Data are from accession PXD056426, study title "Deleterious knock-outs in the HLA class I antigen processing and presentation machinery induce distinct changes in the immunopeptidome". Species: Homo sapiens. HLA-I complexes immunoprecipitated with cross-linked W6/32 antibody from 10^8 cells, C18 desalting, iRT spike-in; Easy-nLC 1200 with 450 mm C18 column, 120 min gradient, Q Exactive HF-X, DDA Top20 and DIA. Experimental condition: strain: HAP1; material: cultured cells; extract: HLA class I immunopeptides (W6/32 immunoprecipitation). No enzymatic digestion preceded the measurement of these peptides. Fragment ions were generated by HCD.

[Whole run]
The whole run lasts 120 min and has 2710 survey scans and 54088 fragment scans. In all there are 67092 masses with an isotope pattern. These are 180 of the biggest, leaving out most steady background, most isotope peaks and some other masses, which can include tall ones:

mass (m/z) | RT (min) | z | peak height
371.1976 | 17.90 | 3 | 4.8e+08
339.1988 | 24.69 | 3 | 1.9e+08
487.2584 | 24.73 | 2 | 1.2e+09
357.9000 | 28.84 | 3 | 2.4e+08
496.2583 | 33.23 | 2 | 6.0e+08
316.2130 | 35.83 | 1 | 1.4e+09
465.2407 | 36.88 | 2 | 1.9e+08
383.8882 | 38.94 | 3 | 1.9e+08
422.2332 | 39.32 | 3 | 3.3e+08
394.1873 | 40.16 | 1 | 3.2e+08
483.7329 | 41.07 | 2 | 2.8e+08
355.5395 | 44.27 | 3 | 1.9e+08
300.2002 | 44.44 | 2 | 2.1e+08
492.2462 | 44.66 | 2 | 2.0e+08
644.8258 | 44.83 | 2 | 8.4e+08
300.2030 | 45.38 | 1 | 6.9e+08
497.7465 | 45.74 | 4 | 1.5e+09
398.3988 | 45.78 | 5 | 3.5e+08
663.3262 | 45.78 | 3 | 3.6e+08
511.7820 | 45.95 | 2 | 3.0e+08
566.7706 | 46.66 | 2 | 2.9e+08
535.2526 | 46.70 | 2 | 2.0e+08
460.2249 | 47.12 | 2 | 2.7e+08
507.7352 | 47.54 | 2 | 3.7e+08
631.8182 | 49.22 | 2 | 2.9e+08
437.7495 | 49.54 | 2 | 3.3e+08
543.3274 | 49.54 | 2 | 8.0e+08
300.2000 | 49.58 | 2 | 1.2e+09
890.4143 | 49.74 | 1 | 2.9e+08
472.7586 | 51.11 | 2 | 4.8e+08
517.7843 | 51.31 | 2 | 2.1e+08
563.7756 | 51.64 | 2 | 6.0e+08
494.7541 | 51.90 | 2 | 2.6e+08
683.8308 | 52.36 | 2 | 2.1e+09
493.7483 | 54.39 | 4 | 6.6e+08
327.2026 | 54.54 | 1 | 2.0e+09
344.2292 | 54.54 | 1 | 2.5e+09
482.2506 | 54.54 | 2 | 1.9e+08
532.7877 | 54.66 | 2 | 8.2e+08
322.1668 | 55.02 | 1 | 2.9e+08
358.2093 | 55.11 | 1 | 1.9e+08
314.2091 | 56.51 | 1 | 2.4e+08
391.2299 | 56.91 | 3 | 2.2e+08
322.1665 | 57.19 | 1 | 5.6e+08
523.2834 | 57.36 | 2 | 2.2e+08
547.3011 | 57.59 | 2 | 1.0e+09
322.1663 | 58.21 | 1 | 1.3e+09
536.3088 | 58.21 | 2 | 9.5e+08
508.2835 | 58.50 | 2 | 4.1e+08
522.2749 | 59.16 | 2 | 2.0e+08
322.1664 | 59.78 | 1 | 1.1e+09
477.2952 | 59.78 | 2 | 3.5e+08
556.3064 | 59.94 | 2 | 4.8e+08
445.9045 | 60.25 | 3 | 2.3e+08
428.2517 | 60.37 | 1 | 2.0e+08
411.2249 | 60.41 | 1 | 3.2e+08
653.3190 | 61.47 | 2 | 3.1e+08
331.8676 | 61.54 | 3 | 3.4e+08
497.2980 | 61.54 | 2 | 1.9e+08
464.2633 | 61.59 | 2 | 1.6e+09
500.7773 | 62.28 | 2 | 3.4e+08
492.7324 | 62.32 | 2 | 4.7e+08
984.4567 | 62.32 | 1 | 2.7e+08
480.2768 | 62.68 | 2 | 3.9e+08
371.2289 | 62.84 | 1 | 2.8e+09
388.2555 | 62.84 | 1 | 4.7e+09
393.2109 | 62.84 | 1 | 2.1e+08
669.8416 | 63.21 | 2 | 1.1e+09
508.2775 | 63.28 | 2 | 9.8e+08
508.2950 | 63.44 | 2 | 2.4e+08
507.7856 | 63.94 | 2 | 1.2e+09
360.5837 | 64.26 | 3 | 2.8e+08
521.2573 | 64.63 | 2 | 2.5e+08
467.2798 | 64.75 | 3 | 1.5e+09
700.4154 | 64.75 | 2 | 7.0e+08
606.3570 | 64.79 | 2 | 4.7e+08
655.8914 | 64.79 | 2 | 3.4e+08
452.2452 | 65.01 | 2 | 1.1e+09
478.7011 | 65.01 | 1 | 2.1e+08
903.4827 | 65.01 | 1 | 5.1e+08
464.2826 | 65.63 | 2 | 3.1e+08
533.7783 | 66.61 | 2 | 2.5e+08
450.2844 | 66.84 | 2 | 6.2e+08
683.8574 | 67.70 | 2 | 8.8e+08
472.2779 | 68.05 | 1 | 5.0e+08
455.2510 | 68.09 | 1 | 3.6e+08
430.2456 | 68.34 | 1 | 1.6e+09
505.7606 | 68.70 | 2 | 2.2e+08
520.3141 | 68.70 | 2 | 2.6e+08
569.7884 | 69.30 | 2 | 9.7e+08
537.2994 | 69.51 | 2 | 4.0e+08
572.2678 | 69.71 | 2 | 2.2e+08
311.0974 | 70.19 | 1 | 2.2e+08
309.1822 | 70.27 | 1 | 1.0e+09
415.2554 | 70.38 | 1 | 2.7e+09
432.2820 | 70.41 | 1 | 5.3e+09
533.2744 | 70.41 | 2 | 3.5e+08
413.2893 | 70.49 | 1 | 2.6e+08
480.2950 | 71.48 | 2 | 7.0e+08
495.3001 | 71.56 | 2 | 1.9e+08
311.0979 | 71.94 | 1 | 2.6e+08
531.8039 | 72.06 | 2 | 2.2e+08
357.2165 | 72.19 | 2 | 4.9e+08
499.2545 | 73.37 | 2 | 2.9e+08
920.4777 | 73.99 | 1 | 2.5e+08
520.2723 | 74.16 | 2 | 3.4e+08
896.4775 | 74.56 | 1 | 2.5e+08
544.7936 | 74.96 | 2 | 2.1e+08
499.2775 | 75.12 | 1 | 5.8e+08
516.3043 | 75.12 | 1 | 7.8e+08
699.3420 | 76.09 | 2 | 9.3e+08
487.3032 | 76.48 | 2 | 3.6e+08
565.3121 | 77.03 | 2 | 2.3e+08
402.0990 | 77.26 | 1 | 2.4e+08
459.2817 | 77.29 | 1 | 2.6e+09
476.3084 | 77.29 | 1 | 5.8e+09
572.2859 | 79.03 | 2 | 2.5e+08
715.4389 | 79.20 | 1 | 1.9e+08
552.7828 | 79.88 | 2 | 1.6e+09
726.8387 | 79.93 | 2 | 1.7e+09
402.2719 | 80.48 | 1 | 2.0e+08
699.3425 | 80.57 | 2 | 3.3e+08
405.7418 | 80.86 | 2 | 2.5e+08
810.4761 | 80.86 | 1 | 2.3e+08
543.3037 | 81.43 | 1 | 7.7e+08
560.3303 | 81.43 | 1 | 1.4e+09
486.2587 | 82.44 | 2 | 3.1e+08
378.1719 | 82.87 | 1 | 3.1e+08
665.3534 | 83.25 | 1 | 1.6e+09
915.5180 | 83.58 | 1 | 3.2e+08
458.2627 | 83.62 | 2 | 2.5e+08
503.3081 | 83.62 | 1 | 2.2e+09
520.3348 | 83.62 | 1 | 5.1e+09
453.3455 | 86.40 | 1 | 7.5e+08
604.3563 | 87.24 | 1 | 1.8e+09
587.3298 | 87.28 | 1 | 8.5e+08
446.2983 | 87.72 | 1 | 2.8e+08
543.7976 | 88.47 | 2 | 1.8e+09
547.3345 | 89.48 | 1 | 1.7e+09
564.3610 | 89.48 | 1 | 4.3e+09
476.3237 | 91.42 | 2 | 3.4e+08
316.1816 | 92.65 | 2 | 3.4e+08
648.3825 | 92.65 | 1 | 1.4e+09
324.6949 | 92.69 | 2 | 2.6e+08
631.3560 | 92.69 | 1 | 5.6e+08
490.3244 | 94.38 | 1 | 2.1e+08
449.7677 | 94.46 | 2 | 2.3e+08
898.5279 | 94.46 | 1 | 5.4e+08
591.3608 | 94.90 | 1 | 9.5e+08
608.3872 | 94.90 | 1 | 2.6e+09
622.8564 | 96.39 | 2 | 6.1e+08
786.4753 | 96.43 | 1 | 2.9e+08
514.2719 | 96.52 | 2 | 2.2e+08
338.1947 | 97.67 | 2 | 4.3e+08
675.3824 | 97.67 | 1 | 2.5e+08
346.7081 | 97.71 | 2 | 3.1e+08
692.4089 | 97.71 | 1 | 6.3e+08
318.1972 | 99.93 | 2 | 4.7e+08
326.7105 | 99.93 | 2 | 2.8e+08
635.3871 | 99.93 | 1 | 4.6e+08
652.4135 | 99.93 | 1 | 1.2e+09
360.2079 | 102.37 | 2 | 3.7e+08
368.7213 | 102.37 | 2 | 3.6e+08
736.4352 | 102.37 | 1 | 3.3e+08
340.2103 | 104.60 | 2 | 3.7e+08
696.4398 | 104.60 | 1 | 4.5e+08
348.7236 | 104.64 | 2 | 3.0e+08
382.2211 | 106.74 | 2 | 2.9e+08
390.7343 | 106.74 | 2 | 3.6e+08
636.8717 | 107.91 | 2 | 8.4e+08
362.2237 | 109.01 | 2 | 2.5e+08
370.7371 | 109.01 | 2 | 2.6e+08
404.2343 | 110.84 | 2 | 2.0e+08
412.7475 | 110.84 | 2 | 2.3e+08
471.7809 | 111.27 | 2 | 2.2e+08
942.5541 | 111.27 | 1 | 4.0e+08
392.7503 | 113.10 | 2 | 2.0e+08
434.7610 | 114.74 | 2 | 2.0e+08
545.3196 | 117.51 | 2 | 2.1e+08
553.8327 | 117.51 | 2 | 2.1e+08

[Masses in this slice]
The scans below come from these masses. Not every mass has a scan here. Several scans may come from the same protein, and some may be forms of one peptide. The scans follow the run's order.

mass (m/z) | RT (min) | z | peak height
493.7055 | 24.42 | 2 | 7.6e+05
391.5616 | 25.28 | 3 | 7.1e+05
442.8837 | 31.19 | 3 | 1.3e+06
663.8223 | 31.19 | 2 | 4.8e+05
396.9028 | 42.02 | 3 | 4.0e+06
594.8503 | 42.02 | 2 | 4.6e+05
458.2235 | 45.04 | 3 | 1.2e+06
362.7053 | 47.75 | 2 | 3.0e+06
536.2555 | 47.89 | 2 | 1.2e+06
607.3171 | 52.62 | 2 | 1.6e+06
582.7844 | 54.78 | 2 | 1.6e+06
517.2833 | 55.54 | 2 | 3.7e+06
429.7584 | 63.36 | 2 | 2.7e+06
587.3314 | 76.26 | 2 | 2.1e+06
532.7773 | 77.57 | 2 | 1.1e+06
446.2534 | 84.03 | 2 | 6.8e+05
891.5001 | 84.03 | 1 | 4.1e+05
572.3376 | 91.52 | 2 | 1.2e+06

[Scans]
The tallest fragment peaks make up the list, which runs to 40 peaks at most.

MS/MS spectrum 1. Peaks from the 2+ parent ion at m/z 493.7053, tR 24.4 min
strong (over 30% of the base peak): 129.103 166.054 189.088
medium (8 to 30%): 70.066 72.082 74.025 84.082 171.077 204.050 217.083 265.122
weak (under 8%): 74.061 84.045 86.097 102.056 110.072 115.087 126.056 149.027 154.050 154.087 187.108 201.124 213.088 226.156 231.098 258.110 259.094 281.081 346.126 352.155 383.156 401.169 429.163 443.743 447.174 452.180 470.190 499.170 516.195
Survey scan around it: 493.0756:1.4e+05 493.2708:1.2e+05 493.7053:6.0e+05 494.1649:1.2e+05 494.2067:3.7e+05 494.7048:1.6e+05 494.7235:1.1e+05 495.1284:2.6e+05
Fragment annotation: V immonium (72.082), T immonium (74.061), E-H2O immonium (84.045), E immonium (102.056), y1 (166.054), int(SV) (187.108), a2 (189.088), y2-CH4SO (201.124), int(ET-H2O) (213.088), b2 (217.083), int(ET) (231.098), int(EE) (259.094), y2 (265.122), b3 (346.126), y3 (352.155), b4-H2O (429.163), b4 (447.174), b5-H2O (516.195)
Rank 1: SEETSTSVM(ox), probability 99%
Source protein: Nonsense-mediated mRNA decay factor SMG9 (SMG9, Q9H0W8)

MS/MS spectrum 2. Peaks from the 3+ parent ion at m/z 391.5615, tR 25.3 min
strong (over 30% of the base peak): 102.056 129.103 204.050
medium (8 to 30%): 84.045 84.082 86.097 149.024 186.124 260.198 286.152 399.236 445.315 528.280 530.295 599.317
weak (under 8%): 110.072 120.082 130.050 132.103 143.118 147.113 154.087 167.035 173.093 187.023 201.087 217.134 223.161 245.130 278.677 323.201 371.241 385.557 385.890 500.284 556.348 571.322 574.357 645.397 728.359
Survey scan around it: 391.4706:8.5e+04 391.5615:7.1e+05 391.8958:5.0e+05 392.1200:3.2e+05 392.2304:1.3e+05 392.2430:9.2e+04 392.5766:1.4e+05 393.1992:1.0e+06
Fragment annotation: E-H2O immonium (84.045), K-NH3 immonium (84.082), L/I immonium (86.097), E immonium (102.056), y1 (132.103), y4++ (223.161), y2 (260.198), y5-H2O++ (278.677), b2 (286.152), y6++ (323.201), a3 (371.241), p-H2O+++ (385.557), p-H2O+++ 13C (385.890), b3 (399.236), y4 (445.315), a4 (500.284), b4 (528.280), y5-H2O (556.348), a5 (571.322), y5 (574.357), b5 (599.317), y6 (645.397), b6 (728.359)
Rank 1: RELEAEGKKL, probability 99%
Source protein: Macoilin (MACO1, Q8N5G2)

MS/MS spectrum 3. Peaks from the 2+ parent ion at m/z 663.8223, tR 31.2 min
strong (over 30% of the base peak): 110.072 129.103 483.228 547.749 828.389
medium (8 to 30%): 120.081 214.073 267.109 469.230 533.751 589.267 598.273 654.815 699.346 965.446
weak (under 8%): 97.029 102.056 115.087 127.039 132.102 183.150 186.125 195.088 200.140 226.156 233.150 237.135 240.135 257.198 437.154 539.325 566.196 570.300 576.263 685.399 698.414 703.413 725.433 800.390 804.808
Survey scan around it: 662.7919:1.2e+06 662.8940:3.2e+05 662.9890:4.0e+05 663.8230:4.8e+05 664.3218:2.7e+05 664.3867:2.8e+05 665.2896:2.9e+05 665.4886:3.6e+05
Fragment annotation: E immonium (102.056), H immonium (110.072), y1 (132.102), y2 (233.150), int(EH) (267.109), b8++ (483.228), b9++ (547.749), b5 (570.300), b10-H2O++ (589.267), b10++ (598.273), p-H2O++ (654.815), b6 (699.346), a7 (800.390), b7 (828.389), b8 (965.446)
Rank 1: REQGVEEHETL, probability 99%
Source protein: Talin-1 (TLN1, Q9Y490)

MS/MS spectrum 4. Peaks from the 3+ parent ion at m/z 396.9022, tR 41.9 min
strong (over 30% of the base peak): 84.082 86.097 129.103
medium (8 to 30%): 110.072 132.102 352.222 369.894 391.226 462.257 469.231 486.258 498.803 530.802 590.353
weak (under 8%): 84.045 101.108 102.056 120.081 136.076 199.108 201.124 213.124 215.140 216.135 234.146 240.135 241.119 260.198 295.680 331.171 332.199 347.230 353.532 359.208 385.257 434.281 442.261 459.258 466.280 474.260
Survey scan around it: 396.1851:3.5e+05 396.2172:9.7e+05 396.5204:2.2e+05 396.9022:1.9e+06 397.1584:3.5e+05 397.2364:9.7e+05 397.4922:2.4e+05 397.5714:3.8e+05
Fragment annotation: E-H2O immonium (84.045), K-NH3 immonium (84.082), L/I immonium (86.097), a1 (101.108), E immonium (102.056), y1 (132.102), b2-H2O (240.135), b2-NH3 (241.119), y2 (260.198), y5++ (295.680), y3 (347.230), y6++ (352.222), p-NH3+++ (391.226), int(KDSK) (459.258), y4 (462.257), y8++ (466.280), b4-NH3 (469.231), b4 (486.258), y9++ (530.802), y5 (590.353)
Rank 1: KELDIKDSKL, probability 99%
Source protein: ERC protein 2 (ERC2, O15083)

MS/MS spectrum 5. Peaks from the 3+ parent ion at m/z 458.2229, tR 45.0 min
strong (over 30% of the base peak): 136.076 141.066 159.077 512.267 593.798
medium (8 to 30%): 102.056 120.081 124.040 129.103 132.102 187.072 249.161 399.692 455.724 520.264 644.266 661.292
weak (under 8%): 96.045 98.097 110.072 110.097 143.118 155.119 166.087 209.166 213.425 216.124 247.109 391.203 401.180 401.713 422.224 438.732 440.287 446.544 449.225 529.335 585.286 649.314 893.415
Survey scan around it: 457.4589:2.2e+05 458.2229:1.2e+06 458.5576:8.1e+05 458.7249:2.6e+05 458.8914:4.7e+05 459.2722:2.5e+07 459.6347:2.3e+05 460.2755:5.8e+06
Fragment annotation: E immonium (102.056), F immonium (120.081), Y immonium (136.076), a2 (159.077), y1 (166.087), b2 (187.072), y6++ (391.203), y7++ (455.724), y8++ (512.267), y9-NH3++ (585.286), y9++ (593.798), y10-H2O++ (649.314), y7-NH3 (893.415)
Rank 1: GEYLERERSSF, probability 99%
Source protein: Cytoplasmic dynein 1 heavy chain 1 (DYNC1H1, Q14204)

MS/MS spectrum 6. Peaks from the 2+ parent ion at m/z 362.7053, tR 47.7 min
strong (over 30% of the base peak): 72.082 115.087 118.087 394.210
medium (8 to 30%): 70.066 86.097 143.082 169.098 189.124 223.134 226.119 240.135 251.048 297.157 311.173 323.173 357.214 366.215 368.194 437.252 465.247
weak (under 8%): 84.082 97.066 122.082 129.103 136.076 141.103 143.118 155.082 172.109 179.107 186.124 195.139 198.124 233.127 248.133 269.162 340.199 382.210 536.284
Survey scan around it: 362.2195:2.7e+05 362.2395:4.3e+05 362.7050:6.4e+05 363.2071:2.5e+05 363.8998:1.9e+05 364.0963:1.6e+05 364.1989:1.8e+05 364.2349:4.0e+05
Fragment annotation: P immonium (70.066), V immonium (72.082), a2 (115.087), y1 (118.087), int(AP-CO) (141.103), b2 (143.082), int(PG) (155.082), int(AP) (169.098), y2 (189.124), int(APG) (226.119), b3 (240.135), a4 (269.162), b4 (297.157), int(APAA) (311.173), int(PGAP) (323.173), a5 (340.199), y4 (357.214), b5 (368.194), int(PGAPA) (394.210), a6 (437.252), b6 (465.247), b7 (536.284)
Rank 1: AAPGAPAAV, probability 50%; GPAAAPAVA, probability 45%
Source protein: Tumor suppressor ARF (CDKN2A, Q8N726), if the peptide is right

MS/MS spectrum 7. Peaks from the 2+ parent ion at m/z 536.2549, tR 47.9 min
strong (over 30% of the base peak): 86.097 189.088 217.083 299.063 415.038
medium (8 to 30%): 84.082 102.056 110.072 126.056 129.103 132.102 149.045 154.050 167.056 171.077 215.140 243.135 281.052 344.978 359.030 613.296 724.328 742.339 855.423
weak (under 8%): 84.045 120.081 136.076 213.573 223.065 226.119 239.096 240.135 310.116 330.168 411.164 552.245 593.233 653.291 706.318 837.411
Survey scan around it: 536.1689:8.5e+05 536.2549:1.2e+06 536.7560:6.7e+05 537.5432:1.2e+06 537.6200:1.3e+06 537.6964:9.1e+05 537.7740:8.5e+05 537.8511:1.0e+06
Fragment annotation: E-H2O immonium (84.045), L/I immonium (86.097), E immonium (102.056), H immonium (110.072), y1 (132.102), a2 (189.088), int(EL-CO) (215.140), b2 (217.083), int(EL) (243.135), int(DGH) (310.116), b3 (330.168), int(DGHT) (411.164), y6 (613.296), y7-H2O (724.328), y7 (742.339), y8-H2O (837.411), y8 (855.423)
Rank 1: SELEDGHTAL, probability 90%
Source protein: Protein RRP5 homolog (PDCD11, Q14690)

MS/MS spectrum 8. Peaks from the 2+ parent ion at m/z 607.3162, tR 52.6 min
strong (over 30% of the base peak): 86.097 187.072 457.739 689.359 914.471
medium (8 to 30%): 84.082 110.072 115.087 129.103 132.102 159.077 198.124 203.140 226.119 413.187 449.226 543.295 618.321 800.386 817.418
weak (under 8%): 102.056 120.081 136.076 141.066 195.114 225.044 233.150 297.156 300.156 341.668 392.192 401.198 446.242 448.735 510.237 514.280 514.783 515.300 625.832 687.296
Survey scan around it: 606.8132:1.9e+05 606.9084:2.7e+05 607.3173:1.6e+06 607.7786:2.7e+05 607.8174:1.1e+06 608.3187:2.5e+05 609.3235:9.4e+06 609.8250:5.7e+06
Fragment annotation: L/I immonium (86.097), E immonium (102.056), y1 (132.102), a2 (159.077), b2 (187.072), int(PQ-CO) (198.124), int(PQ) (226.119), y2 (233.150), int(PQA) (297.156), b3 (300.156), y8-H2O++ (448.735), y8-NH3++ (449.226), y8++ (457.739), y9++ (514.280), y9++ 13C (514.783), y5 (618.321), y6 (689.359), y7-NH3 (800.386), y7 (817.418), y8 (914.471)
Rank 1: GELPQANRDTL, probability 99%
Source protein: Rac GTPase-activating protein 1 (RACGAP1, Q9H0H5)

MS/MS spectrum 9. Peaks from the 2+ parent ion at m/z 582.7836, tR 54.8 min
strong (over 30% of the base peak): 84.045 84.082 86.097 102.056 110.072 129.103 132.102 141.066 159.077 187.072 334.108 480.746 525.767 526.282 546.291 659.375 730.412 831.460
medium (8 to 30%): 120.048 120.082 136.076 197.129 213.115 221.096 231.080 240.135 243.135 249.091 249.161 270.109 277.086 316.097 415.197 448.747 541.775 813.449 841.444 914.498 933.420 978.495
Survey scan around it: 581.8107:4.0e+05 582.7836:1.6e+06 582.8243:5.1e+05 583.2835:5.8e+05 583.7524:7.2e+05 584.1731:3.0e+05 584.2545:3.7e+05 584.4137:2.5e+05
Fragment annotation: E-H2O immonium (84.045), L/I immonium (86.097), E immonium (102.056), y1 (132.102), a2 (159.077), b2 (187.072), int(M(ox)T-CO) (221.096), int(M(ox)T-H2O) (231.080), y2-H2O (243.135), int(M(ox)T) (249.091), b3-CH4SO (270.109), int(EM(ox)) (277.086), b3-H2O (316.097), b3 (334.108), int(REE) (415.197), y8-H2O++ (480.746), y4 (546.291), y5 (659.375), y6 (730.412), y7-H2O (813.449), y7 (831.460), y8-CH4SO (914.498), y8 (978.495)
Rank 1: GEM(ox)TALREEL, probability 99%
Source protein: Cytoplasmic dynein 1 heavy chain 1 (DYNC1H1, Q14204)

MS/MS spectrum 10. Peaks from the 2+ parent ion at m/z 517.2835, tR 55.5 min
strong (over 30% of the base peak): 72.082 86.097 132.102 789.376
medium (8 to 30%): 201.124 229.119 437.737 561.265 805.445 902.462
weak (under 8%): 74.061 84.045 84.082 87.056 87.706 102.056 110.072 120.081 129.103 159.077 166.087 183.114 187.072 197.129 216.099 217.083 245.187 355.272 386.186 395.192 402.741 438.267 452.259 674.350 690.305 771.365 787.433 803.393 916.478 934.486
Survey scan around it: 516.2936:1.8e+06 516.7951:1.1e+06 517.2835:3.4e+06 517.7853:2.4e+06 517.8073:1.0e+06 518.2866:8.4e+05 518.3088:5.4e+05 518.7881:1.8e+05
Fragment annotation: V immonium (72.082), T immonium (74.061), E-H2O immonium (84.045), L/I immonium (86.097), E immonium (102.056), y1 (132.102), a2 (201.124), int(ES) (217.083), b2 (229.119), y2 (245.187), b7-H2O++ (386.186), b7++ (395.192), b6 (674.350), b7-H2O (771.365), y7-H2O (787.433), b7 (789.376), y7 (805.445), b8 (902.462), y8-H2O (916.478), y8 (934.486)
Rank 1: VESRTTDLL, probability 99%
Source protein: Cytoplasmic dynein 1 heavy chain 1 (DYNC1H1, Q14204)

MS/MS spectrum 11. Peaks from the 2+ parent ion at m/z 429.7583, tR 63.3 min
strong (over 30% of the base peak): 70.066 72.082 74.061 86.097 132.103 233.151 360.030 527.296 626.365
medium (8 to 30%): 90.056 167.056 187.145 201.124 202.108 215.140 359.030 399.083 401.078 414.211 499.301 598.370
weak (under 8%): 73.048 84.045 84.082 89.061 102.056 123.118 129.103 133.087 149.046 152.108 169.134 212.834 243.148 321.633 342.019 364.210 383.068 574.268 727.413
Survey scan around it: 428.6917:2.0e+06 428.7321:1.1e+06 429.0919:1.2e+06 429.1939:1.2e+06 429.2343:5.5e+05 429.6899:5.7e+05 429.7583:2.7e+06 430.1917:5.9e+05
Fragment annotation: none
Rank 1: unidentified

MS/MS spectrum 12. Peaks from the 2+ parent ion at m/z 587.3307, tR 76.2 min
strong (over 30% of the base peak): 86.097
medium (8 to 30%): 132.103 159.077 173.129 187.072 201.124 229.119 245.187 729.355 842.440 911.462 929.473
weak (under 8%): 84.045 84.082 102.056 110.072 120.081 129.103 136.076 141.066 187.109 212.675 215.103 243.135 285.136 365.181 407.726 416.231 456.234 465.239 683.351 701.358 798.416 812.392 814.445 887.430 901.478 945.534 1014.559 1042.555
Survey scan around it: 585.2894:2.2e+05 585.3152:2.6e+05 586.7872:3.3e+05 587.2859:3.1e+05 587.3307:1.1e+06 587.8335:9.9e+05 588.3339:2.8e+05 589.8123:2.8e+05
Fragment annotation: E-H2O immonium (84.045), L/I immonium (86.097), E immonium (102.056), y1 (132.103), a2 (201.124), b2 (229.119), y2 (245.187), b6++ (365.181), b8-H2O++ (456.234), b8++ (465.239), a6 (701.358), b6 (729.355), a7 (814.445), b7 (842.440), a8 (901.478), b8-H2O (911.462), b8 (929.473), y8 (945.534), a9 (1014.559), b9 (1042.555)
Rank 1: VEERNTISLL, probability 99%
Source protein: Cytoplasmic dynein 1 heavy chain 1 (DYNC1H1, Q14204)

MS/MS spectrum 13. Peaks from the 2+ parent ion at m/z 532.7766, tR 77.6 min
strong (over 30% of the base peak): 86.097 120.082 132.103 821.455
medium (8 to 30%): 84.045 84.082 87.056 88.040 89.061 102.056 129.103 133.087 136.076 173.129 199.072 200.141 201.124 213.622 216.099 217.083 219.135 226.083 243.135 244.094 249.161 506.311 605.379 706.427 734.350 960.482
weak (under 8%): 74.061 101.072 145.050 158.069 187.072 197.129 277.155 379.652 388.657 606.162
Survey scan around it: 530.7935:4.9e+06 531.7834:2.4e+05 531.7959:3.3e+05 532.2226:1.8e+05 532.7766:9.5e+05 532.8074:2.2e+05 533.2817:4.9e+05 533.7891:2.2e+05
Fragment annotation: T immonium (74.061), E-H2O immonium (84.045), L/I immonium (86.097), a1 (87.056), D immonium (88.040), E immonium (102.056), F immonium (120.082), y1 (132.103), int(TV-CO) (173.129), int(DT-H2O) (199.072), int(TV) (201.124), a2 (216.099), int(DT) (217.083), b2-H2O (226.083), b2 (244.094), y4 (506.311), y5 (605.379), y6 (706.427), y7 (821.455)
Rank 1: NEDTVRFAL, probability 99%
Source protein: Proline dehydrogenase 1, mitochondrial (PRODH, O43272)

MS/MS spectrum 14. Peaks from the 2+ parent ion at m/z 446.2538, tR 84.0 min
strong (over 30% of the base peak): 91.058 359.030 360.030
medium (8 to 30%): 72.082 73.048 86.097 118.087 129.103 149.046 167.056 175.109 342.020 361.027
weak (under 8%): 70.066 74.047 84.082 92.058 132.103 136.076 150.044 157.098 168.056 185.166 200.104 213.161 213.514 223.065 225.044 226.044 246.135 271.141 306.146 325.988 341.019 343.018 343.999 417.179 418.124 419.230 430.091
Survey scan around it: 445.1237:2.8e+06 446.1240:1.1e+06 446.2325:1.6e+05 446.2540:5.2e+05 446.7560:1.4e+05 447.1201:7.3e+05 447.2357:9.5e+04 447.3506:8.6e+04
Fragment annotation: V immonium (72.082), L/I immonium (86.097), y1 (118.087), Y immonium (136.076), y2-H2O (157.098), y2 (175.109), b2 (200.104), b3 (271.141)
Rank 1: AQAAYLVGV, probability 90%
Source protein: Talin-1 (TLN1, Q9Y490)

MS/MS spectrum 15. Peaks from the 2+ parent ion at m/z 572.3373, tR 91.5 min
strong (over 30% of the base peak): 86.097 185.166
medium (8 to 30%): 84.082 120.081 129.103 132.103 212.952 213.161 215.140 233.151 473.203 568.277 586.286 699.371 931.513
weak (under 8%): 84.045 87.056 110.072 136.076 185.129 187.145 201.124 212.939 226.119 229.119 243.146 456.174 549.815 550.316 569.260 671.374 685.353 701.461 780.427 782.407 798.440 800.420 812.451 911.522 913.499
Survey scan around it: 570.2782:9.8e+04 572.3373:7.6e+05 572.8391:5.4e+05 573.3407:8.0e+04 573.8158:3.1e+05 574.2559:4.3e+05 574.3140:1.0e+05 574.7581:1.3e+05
Fragment annotation: K-NH3 immonium (84.082), L/I immonium (86.097), N immonium (87.056), y1 (132.103), a2 (185.166), int(LD-CO) (201.124), b2 (213.161), y2-H2O (215.140), int(LD) (229.119), y2 (233.151), int(NK) (243.146), int(DDNK) (473.203), b6 (685.353), y6 (701.461), b7-H2O (780.427), b7 (798.440), b8 (911.522), y8-H2O (913.499), y8 (931.513)
Rank 1: VLDDNKLLTL, probability 95%
Source protein: Cytoplasmic dynein 1 heavy chain 1 (DYNC1H1, Q14204)

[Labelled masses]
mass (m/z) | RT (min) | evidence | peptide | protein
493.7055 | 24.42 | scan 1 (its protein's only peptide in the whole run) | SEETSTSVM(ox) | SMG9 (rests on one peptide)
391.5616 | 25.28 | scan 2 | RELEAEGKKL | MACO1
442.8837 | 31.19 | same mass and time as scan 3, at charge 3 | REQGVEEHETL | TLN1
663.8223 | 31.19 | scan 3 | REQGVEEHETL | TLN1
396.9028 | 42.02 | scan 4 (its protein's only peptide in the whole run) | KELDIKDSKL | ERC2 (rests on one peptide)
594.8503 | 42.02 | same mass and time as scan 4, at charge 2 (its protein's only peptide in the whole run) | KELDIKDSKL | ERC2 (rests on one peptide)
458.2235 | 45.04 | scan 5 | GEYLERERSSF | DYNC1H1
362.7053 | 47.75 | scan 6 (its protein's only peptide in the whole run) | AAPGAPAAV (uncertain) | CDKN2A, if the peptide is right (rests on one peptide)
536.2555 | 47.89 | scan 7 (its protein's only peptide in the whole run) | SELEDGHTAL | PDCD11 (rests on one peptide)
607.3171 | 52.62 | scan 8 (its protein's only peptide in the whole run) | GELPQANRDTL | RACGAP1 (rests on one peptide)
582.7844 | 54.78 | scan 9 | GEM(ox)TALREEL | DYNC1H1
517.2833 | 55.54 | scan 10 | VESRTTDLL | DYNC1H1
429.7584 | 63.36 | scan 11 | not assigned | -
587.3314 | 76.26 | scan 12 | VEERNTISLL | DYNC1H1
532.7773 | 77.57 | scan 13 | NEDTVRFAL | PRODH
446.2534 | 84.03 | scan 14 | AQAAYLVGV | TLN1
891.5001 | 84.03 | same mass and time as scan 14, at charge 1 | AQAAYLVGV | TLN1
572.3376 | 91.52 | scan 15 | VLDDNKLLTL | DYNC1H1

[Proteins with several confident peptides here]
- Scans 3 and 14: 2 peptides of Talin-1 (TLN1, Q9Y490). These scans cover residues 181-191 and 1441-1449 of its 2541 residues.
- Scans 5, 9, 10, 12 and 15: 5 peptides of Cytoplasmic dynein 1 heavy chain 1 (DYNC1H1, Q14204). These scans cover residues 795-804, 1250-1258, 1616-1626, 2173-2182 and 2318-2327 of its 4646 residues.